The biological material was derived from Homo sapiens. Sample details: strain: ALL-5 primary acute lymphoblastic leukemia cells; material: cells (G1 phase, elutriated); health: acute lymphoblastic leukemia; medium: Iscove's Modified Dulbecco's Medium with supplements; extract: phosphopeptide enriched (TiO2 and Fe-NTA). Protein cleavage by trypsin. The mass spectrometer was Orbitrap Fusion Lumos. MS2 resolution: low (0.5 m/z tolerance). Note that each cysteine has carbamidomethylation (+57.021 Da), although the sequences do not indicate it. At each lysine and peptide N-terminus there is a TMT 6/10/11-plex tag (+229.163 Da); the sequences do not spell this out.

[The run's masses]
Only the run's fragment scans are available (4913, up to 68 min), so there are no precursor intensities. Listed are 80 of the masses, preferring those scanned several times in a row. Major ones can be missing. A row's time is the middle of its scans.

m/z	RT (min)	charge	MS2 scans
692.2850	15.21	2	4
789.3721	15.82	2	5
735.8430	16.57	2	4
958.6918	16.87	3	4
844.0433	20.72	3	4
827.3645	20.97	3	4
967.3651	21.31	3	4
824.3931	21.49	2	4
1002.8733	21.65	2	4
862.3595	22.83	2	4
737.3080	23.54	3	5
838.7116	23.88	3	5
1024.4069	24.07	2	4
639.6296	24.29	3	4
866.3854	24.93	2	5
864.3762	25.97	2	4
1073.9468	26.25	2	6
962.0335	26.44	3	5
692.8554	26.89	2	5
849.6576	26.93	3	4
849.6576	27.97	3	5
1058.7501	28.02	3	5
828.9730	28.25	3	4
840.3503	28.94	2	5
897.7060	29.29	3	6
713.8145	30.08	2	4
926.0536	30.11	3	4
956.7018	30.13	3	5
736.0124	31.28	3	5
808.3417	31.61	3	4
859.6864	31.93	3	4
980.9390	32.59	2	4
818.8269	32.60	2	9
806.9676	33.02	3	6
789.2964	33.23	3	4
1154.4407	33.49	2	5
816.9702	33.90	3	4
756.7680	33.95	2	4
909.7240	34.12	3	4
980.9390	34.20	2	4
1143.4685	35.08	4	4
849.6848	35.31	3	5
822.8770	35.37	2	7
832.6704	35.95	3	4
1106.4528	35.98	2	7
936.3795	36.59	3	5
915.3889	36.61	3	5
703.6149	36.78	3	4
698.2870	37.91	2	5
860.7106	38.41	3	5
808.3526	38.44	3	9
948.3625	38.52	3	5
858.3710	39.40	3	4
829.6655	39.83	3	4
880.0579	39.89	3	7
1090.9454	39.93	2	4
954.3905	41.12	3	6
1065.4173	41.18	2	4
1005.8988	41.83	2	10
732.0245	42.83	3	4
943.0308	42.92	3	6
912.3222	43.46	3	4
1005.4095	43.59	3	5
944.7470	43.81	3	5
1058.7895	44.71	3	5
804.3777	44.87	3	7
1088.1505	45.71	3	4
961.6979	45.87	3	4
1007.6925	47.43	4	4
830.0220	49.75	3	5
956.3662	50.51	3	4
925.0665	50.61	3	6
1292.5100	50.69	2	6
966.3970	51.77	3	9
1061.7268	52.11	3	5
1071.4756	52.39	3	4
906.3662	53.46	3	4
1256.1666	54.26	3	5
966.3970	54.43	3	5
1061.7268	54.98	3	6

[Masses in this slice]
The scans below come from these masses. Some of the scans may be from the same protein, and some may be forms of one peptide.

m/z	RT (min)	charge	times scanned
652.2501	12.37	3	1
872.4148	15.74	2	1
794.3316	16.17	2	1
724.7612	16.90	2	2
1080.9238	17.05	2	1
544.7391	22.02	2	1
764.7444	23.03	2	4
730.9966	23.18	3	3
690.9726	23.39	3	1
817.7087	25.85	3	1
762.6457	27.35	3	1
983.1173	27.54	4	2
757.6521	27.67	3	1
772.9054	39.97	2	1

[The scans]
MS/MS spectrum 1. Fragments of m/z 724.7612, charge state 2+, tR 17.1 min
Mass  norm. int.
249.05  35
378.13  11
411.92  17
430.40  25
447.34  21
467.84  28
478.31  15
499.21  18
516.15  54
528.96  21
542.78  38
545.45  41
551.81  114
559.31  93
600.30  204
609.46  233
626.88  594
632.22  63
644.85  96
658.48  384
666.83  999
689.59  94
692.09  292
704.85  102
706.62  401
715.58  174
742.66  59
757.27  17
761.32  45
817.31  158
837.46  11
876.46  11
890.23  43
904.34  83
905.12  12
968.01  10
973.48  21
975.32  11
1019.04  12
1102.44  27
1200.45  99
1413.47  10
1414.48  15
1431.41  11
Candidate: EAEEESS[Phospho]EDD
Probability correct: 0.95
Next best: none in contention
Identified fragments: y2 249.05, y3 378.13, y5 632.22, y6 761.32, y7 890.23, b2 430.40, b3 559.31, b5 817.31, b6 904.34, b8 1200.45, y4-H3PO4 447.34, b7-H3PO4 973.48, b8-H3PO4 1102.44, prec-H2O^2+ 715.58

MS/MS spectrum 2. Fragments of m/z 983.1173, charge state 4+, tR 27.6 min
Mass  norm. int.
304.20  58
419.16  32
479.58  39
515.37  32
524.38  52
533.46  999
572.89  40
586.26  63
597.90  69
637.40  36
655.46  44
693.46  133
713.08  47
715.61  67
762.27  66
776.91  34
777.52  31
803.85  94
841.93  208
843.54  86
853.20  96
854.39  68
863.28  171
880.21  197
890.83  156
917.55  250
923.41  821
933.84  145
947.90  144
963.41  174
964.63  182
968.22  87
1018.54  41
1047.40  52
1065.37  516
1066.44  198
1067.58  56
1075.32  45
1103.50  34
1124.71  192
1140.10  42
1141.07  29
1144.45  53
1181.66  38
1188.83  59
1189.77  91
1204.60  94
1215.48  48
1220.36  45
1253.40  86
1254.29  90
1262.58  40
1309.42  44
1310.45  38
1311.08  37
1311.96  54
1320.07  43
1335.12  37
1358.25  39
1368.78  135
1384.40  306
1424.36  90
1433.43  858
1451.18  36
Candidate: DLQEQDADAGS[Phospho]ERGLS[Phospho]GEEEDDEPDCCNDER
Probability correct: 0.99
Next best: none in contention
Identified fragments: y2 304.20, y3 419.16, y5 693.46, y6 853.20, y7 968.22, y8 1065.37, y9^2+ 597.90, y10 1309.42, y11 1424.36, y13^2+ 841.93, y16^2+ 1018.54, y18^2+ 1103.50, y19^2+ 1181.66, y22^2+ 1358.25, y24^2+ 1451.18, b3 586.26, b5 843.54, b8 1144.45, b9 1215.48, b13^2+ 863.28, b15^2+ 947.90, b18^2+ 1124.71, b20^2+ 1253.40, b21^2+ 1311.08, b22^2+ 1368.78, b23^2+ 1433.43, y8-H2O 1047.40, b19-H3PO4^2+ 1140.10, b20-H3PO4^2+ 1204.60, y4 or y8^2+ 533.46, b23-H3PO4^2+ or y23-H2O^2+ 1384.40, y6 M+1 854.39, y8 M+1 1066.44, y10 M+1 1310.45

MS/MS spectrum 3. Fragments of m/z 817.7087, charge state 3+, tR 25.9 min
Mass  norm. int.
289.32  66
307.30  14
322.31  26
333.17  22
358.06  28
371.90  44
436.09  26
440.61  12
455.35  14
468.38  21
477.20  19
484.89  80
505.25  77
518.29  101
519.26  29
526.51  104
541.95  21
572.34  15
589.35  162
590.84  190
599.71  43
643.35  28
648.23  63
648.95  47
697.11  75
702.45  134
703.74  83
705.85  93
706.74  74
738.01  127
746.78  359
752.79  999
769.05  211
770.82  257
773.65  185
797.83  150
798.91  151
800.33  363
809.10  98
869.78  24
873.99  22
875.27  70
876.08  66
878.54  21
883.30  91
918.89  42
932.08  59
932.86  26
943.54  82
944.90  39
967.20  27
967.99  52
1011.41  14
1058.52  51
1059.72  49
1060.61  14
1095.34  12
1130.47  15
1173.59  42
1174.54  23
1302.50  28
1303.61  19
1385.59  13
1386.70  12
Candidate: S[Phospho]RTSVQT[Phospho]EDDQLIAGQSAR
Probability correct: 0.55
Next best: SRTS[Phospho]VQT[Phospho]EDDQLIAGQSAR (prob. 0.35); SRT[Phospho]SVQT[Phospho]EDDQLIAGQSAR (prob. 0.10)
The doubt is over which residue is modified.
Identified fragments for the first candidate: y3 333.17, y5 518.29, y6 589.35, y7 702.45, y9 943.54, y10 1058.52, y11 1173.59, y12 1302.50, b6^2+ 484.89, b13^2+ 932.08, y13-H3PO4 1385.59, b2-H3PO4 455.35, b4-H3PO4^2+ 322.31, b5-H3PO4^2+ 371.90, b6-H3PO4^2+ 436.09, b7-H3PO4^2+ 526.51, b8-H3PO4^2+ 590.84, b9-H3PO4^2+ 648.23, b10-H3PO4^2+ 705.85, b13-H3PO4^2+ 883.30, b14-H3PO4^2+ 918.89, y14-NH3^2+ or y14-H2O^2+ 797.83, y5 M+1 519.26, y11 M+1 1174.54, y12 M+1 1303.61, y13-H3PO4 M+1 1386.70

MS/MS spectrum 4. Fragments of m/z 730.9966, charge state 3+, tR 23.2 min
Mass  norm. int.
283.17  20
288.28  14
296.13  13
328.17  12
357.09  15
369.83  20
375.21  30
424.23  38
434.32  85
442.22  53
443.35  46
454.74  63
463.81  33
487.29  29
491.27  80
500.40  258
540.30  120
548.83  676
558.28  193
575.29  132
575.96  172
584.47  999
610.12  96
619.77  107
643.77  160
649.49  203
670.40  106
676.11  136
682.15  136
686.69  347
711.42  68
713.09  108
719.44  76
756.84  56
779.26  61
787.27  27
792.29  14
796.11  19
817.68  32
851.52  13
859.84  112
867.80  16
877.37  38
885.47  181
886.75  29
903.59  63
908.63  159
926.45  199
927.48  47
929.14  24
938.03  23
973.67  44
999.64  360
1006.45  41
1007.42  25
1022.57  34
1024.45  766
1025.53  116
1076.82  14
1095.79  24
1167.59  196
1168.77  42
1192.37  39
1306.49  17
Candidate: AGEAPTENPAPPTQQSS[Phospho]AE
Probability correct: 0.80
Next best: AGEAPTENPAPPTQQS[Phospho]SAE (prob. 0.15)
The doubt is over which residue is modified.
Identified fragments for the first candidate: y9 1024.45, y11 1192.37, y12 1306.49, b3 487.29, b4 558.28, b7 885.47, b8 999.64, b8^2+ 500.40, b9^2+ 548.83, b10 1167.59, b10^2+ 584.47, b15^2+ 859.84, b16^2+ 903.59, b18^2+ 1022.57, y4-H3PO4 375.21, y9-H3PO4 926.45, y9-H2O 1006.45, b10-H2O^2+ 575.29, b17-H3PO4^2+ 938.03, b18-H3PO4^2+ 973.67, y9 M+1 1025.53, b10 M+1 1168.77

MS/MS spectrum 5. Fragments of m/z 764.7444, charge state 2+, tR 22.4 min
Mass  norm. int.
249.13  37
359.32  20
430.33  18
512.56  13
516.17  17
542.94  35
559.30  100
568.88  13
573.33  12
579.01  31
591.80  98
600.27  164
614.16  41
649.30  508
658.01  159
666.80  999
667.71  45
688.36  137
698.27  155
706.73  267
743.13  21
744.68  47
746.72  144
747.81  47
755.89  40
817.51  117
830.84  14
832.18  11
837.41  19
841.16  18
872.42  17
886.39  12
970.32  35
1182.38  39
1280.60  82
Against scan 1, the neutral mass is about 79.97 Da heavier. The peaks in common include that scan's b2, b3, b5 and y2. Moved by the same mass: scan 1's b8 to 1280.60, y7 to 970.32.
Candidate: EAEEES[Phospho]S[Phospho]EDD
Probability correct: 0.99
Next best: none in contention
Identified fragments: y2 249.13, y7 970.32, b1 359.32, b2 430.33, b3 559.30, b4 688.36, b5 817.51, b8 1280.60, y5-H3PO4 614.16, y6-H3PO4 743.13, y7-H3PO4 872.42, b6-H3PO4 886.39, b8-H3PO4 1182.38, b9-H3PO4^2+ 649.30, prec-H2O^2+ 755.89

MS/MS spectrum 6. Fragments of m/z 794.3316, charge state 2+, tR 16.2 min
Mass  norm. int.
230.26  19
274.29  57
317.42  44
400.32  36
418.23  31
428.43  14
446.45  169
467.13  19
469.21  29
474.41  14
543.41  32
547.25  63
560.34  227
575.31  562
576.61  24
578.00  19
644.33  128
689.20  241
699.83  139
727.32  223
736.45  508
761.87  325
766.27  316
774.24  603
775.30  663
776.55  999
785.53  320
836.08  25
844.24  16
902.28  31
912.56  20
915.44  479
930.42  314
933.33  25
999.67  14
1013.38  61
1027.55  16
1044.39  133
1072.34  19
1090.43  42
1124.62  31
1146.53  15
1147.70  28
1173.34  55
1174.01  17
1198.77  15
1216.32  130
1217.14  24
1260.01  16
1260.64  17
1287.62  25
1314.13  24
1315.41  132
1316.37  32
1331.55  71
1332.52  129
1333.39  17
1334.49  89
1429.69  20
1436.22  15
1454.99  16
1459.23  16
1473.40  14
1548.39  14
Candidate: DTETVY[Phospho]S[Phospho]EVR
Probability correct: 0.98
Next best: none in contention
Identified fragments: y2 274.29, y6 912.56, y7 1013.38, b2 446.45, b3 575.31, b5 775.30, y7-H3PO4 915.44, y8-H3PO4 1044.39, y8-H2O 1124.62, b8-H3PO4 1216.32, b9-H3PO4 1315.41, a1 317.42, a2 418.23, a3 547.25, prec-H2O^2+ 785.53, b8-H3PO4 M+1 1217.14, b9-H3PO4 M+1 1316.37

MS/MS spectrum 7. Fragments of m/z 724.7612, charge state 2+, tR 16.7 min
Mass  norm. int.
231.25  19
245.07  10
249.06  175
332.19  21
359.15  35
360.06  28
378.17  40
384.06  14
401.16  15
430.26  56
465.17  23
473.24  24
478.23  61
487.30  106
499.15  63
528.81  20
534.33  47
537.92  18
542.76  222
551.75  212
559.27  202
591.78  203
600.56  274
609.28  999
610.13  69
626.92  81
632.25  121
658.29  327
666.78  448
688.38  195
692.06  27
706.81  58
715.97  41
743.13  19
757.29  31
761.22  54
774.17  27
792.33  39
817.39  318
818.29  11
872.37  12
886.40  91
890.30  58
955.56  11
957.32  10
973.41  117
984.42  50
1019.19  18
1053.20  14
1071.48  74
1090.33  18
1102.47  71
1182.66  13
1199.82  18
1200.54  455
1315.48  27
Same precursor as scan 1 and at about the same time. A modification may sit on another residue here, which would move the fragments between the two sites. The peaks in common include scan 1's b3, b5, b8, y2, y3, y5, y6 and y7.
Candidate: EAEEES[Phospho]SEDD
Probability correct: 0.98
Next best: none in contention
Identified fragments: y2 249.06, y3 378.17, y4 465.17, y5 632.25, y6 761.22, y7 890.30, b1 359.15, b2 430.26, b3 559.27, b4 688.38, b5 817.39, b6 984.42, b7 1071.48, b8 1200.54, b9 1315.48, y5-H3PO4 534.33, y7-H3PO4 792.33, b6-H3PO4 886.40, b7-H3PO4 973.41, b8-H3PO4 1102.47, b9-H3PO4^2+ 609.28, prec-H2O^2+ 715.97, b5 M+1 818.29

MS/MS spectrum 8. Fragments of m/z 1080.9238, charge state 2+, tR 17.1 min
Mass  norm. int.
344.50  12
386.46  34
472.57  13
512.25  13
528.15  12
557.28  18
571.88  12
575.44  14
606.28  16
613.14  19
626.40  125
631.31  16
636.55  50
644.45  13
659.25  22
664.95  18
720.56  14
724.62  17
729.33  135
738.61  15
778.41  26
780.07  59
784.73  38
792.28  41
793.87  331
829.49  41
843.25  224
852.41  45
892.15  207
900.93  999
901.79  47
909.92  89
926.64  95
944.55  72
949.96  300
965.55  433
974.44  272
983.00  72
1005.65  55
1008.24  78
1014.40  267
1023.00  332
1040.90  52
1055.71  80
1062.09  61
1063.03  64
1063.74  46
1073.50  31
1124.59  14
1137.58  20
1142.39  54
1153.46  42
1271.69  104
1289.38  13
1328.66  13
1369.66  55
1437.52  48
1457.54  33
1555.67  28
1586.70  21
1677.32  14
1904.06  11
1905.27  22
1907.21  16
Candidate: RGGGS[Phospho]GGGEESEGEEVDED
Probability correct: 0.90
Next best: RGGGSGGGEES[Phospho]EGEEVDED (prob. 0.10)
The doubt is over which residue is modified.
Identified fragments for the first candidate: y5 606.28, y7 792.28, y9 1008.24, y10 1137.58, y14 1437.52, b1 386.46, b10 1153.46, b12 1369.66, b14 1555.67, b14^2+ 778.41, b17^2+ 949.96, b18^2+ 1014.40, b5-H3PO4 626.40, b9-H3PO4 926.64, b10-H3PO4 1055.71, b11-H3PO4 1142.39, b12-H3PO4 1271.69, b12-H3PO4^2+ 636.55, b13-H3PO4 1328.66, b14-H3PO4 1457.54, b14-H3PO4^2+ 729.33, b15-H3PO4 1586.70, b15-H3PO4^2+ 793.87, b17-H3PO4^2+ 900.93, b18-H3PO4^2+ 965.55, b16-H3PO4^2+ or b15^2+ 843.25

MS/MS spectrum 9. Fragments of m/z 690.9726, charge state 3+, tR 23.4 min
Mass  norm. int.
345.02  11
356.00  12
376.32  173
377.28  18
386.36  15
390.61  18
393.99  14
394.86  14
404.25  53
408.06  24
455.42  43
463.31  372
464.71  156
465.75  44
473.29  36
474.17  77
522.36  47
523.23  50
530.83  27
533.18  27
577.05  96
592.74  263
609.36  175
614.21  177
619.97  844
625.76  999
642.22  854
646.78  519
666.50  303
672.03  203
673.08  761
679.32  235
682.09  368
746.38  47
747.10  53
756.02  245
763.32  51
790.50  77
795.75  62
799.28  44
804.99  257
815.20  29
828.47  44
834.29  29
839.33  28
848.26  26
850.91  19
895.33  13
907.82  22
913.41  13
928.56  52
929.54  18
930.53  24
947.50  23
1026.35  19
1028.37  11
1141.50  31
Candidate: SSPS[Phospho]TGSLDS[Phospho]GNESK
Probability correct: 0.45
Next best: SSPSTGS[Phospho]LDS[Phospho]GNESK (prob. 0.20); SSPST[Phospho]GSLDS[Phospho]GNESK (prob. 0.15); SS[Phospho]PSTGSLDS[Phospho]GNESK (prob. 0.10)
The doubt is over which residue is modified.
Identified fragments for the first candidate: y1 376.32, y2 463.31, y5 763.32, y6 930.53, y7^2+ 523.23, y13^2+ 834.29, b2 404.25, b7 913.41, b9 1141.50, b13^2+ 804.99, b14^2+ 848.26, y5-NH3 746.38, y7-H3PO4 947.50, y7-H3PO4^2+ 474.17, y8-H3PO4^2+ 530.83, y9-H2O^2+ 614.21, b8-H3PO4 928.56, b8-H3PO4^2+ 464.71, b9-H3PO4^2+ 522.36, b13-H3PO4^2+ 756.02, b14-H3PO4^2+ 799.28, b14-H2O^2+ 839.33, a3 473.29, y1 M+1 377.28, b8-H3PO4 M+1 929.54

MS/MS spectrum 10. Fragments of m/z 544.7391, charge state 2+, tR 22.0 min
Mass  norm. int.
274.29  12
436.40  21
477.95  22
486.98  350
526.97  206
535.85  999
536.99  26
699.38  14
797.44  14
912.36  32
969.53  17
Candidate: TEGS[Phospho]LDGT
Probability correct: 0.70
Next best: T[Phospho]EGSLDGT (prob. 0.20)
The doubt is over which residue is modified.
Identified fragments for the first candidate: b5 797.44, b6 912.36, b7 969.53, b5-H3PO4 699.38, prec-H2O^2+ 535.85

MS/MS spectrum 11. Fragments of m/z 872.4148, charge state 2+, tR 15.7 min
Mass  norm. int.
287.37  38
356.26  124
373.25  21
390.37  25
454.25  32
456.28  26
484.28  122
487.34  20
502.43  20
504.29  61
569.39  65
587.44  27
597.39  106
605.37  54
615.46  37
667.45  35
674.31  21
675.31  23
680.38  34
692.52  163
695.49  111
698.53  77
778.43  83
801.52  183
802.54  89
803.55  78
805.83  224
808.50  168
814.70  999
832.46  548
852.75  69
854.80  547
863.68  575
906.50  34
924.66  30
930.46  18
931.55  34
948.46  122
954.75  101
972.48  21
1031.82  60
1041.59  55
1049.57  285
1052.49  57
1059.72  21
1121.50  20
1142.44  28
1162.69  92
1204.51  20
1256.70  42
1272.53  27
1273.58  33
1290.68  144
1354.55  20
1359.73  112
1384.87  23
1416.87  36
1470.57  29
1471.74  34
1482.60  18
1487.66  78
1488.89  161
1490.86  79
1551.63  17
Candidate: GS[Phospho]QITQQSTNQSR
Probability correct: 0.99
Next best: none in contention
Identified fragments: y3 390.37, y4 504.29, y5 605.37, y6 692.52, y8 948.46, y9 1049.57, y10 1162.69, y11 1290.68, b1 287.37, b2 454.25, b4 695.49, b6 924.66, b7 1052.49, b10 1354.55, y3-NH3 373.25, y4-NH3 487.34, y5-H2O 587.44, y6-H2O 674.31, y6-NH3 675.31, y8-H2O 930.46, y8-NH3 931.55, y12-H3PO4 1359.73, y12-H3PO4^2+ 680.38, b2-H3PO4 356.26, b3-H3PO4 484.28, b4-H3PO4 597.39, b5-H3PO4 698.53, b5-H2O 778.43, b6-H2O 906.50, b8-H3PO4 1041.59, b8-H2O 1121.50, b10-H3PO4 1256.70, b11-H3PO4 1384.87, b12-H3PO4 1471.74, a4 667.45, prec-H2O^2+ 863.68

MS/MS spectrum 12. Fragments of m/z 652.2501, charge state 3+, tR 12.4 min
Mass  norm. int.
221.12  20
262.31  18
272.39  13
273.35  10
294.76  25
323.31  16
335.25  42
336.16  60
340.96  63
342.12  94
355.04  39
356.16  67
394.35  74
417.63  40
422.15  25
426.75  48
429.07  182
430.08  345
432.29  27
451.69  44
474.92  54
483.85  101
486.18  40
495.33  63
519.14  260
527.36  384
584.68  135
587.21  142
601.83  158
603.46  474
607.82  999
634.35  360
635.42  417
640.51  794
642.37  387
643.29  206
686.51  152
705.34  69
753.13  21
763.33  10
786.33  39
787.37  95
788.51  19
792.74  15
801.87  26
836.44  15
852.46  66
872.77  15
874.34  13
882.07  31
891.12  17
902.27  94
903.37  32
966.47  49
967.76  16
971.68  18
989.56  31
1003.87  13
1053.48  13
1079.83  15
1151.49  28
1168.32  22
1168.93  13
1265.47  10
Candidate: SDASDM[Oxidation]NSDTS[Phospho]PSCR
Probability correct: 0.98
Next best: none in contention
Identified fragments: y2 335.25, y3 422.15, y4 519.14, y5 686.51, y6 787.37, y6^2+ 394.35, y7 902.27, y7^2+ 451.69, y8 989.56, y8^2+ 495.33, b2 432.29, b5 705.34, b6 852.46, b7 966.47, b7^2+ 483.85, b8 1053.48, b8^2+ 527.36, b9 1168.32, b9^2+ 584.68, b10^2+ 635.42, y5-H3PO4^2+ 294.76, y11-H3PO4^2+ 634.35, b7-H2O^2+ 474.92, b9-NH3 1151.49, b13-H2O^2+ 801.87, b14-H2O^2+ 882.07, y6 M+1 788.51, y7 M+1 903.37

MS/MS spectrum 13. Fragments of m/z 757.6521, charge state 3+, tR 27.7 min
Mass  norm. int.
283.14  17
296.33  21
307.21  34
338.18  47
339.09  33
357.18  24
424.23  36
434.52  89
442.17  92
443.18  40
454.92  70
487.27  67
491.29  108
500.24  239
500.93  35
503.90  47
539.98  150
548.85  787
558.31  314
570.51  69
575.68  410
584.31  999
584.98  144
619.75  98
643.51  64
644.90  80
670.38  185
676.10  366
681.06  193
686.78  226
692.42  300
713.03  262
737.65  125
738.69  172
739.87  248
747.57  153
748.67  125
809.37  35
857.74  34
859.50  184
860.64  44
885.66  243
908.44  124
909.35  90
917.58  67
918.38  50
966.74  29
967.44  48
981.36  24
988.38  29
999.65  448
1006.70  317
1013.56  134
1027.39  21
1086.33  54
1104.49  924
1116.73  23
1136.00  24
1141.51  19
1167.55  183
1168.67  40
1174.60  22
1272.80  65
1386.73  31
Candidate: AGEAPTENPAPPTQQS[Phospho]S[Phospho]AE
Probability correct: 0.90
Next best: none in contention
Identified fragments: y5 681.06, y6 809.37, y9 1104.49, y12 1386.73, b3 487.27, b4 558.31, b7 885.66, b8 999.65, b9^2+ 548.85, b10 1167.55, b10^2+ 584.31, y11-H3PO4 1174.60, b9-H2O^2+ 539.98, b10-H2O^2+ 575.68, b18-H3PO4^2+ 1013.56, b10 M+1 1168.67

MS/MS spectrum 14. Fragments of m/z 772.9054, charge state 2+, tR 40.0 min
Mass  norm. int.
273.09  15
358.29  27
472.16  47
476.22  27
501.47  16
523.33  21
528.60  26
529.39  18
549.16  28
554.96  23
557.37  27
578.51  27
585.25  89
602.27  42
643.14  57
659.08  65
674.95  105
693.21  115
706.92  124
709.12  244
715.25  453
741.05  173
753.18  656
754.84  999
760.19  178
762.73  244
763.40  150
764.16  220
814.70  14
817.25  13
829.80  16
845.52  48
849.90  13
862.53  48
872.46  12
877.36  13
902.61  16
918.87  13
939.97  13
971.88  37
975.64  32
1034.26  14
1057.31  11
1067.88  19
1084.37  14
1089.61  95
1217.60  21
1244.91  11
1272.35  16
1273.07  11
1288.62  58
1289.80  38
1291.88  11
Candidate: QNLFLGS[Phospho]LTSR
Probability correct: 0.95
Next best: none in contention
Identified fragments: y4 476.22, y5 643.14, b2 472.16, b3 585.25, b5 845.52, y6-H3PO4 602.27, y8-H3PO4 862.53, y9-H3PO4 975.64, y10-H3PO4 1089.61, a3 557.37, y7-H3PO4 or b4-NH3 715.25, prec-H2O^2+ 764.16

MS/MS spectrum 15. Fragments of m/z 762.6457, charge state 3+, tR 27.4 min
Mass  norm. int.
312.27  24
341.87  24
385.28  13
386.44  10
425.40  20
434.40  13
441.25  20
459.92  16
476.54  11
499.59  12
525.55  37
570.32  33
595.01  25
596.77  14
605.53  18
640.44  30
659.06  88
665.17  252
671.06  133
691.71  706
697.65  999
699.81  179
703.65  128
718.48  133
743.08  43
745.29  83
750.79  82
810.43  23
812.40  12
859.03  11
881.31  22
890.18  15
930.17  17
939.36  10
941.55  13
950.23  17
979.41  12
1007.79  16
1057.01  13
Candidate: RLS[Phospho]NSS[Phospho]LCS[Phospho]IEEEHR
Probability correct: 0.50
Next best: RLS[Phospho]NS[Phospho]SLCS[Phospho]IEEEHR (prob. 0.20); RLSNS[Phospho]S[Phospho]LCS[Phospho]IEEEHR (prob. 0.20)
The doubt is over which residue is modified.
Identified fragments for the first candidate: y2 312.27, y7-H3PO4 881.31, b4-H3PO4^2+ 341.87, b7-H3PO4^2+ 525.55

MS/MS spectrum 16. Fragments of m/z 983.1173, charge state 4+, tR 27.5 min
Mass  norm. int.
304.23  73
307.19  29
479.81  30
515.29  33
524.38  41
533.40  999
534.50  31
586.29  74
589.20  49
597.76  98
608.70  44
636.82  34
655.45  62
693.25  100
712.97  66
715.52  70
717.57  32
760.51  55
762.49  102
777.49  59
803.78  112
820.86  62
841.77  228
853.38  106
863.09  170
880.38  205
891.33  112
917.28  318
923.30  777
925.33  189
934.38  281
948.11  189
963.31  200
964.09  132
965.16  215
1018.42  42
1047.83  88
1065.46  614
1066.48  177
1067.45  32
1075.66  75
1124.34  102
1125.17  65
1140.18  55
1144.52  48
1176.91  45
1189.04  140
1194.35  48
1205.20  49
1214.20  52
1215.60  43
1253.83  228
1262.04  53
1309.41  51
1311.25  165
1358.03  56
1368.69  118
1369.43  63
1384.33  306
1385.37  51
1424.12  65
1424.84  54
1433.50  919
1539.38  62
Same precursor as scan 2 and at about the same time. The peaks in common include scan 2's y2, y5, y6, y8, y9^2+, y10, y16^2+ and y22^2+.
Candidate: DLQEQDADAGS[Phospho]ERGLS[Phospho]GEEEDDEPDCCNDER
Probability correct: 0.99
Next best: none in contention
Identified fragments: y2 304.23, y4 533.40, y5 693.25, y6 853.38, y8 1065.46, y9 1194.35, y9^2+ 597.76, y10 1309.41, y10^2+ 655.45, y11^2+ 712.97, y12^2+ 777.49, y16^2+ 1018.42, y22^2+ 1358.03, b3 586.29, b4 715.52, b8 1144.52, b9 1215.60, b13^2+ 863.09, b14^2+ 891.33, b15^2+ 948.11, b18^2+ 1124.34, b19^2+ 1189.04, b20^2+ 1253.83, b21^2+ 1311.25, b22^2+ 1368.69, b23^2+ 1433.50, b25^2+ 1539.38, b18-H3PO4^2+ 1075.66, b19-H3PO4^2+ 1140.18, b21-H3PO4^2+ 1262.04, b23-H3PO4^2+ 1384.33, b23-H2O^2+ 1424.12, y4 M+1 534.50, y8 M+1 1066.48

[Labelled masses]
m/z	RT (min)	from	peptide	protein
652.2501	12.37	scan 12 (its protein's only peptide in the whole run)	SDASDM[Oxidation]NSDTS[Phospho]PSCR	PROSER2 (rests on one peptide)
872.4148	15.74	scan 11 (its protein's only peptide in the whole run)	GS[Phospho]QITQQSTNQSR	CDK9 (rests on one peptide)
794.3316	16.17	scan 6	DTETVY[Phospho]S[Phospho]EVR	PECAM1
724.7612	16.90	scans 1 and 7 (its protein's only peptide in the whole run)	EAEEES[Phospho]SEDD	EIF2B5 (rests on one peptide)
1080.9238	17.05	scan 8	RGGGS[Phospho]GGGEESEGEEVDED (site uncertain)	PURB
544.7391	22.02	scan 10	TEGS[Phospho]LDGT (site uncertain)	PECAM1
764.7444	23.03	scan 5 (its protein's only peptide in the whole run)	EAEEES[Phospho]S[Phospho]EDD	EIF2B5 (rests on one peptide)
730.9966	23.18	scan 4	AGEAPTENPAPPTQQSS[Phospho]AE (site uncertain)	YBX3
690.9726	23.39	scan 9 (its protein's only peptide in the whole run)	SSPS[Phospho]TGSLDS[Phospho]GNESK (site uncertain)	ACAP2 (rests on one peptide)
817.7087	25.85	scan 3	S[Phospho]RTSVQT[Phospho]EDDQLIAGQSAR (site uncertain)	CTNNA1 (or a close relative)
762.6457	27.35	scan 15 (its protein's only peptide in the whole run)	RLS[Phospho]NSS[Phospho]LCS[Phospho]IEEEHR (site uncertain)	RALGAPA2 (rests on one peptide)
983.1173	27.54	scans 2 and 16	DLQEQDADAGS[Phospho]ERGLS[Phospho]GEEEDDEPDCCNDER	DHX57
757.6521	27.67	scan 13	AGEAPTENPAPPTQQS[Phospho]S[Phospho]AE	YBX3
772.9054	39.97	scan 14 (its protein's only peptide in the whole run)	QNLFLGS[Phospho]LTSR	TIMM50 (rests on one peptide)

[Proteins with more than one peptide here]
- Scans 6 and 10: 2 peptides of Platelet endothelial cell adhesion molecule (PECAM1, P16284). These scans cover residues 708-717 and 731-738 of its 738 residues.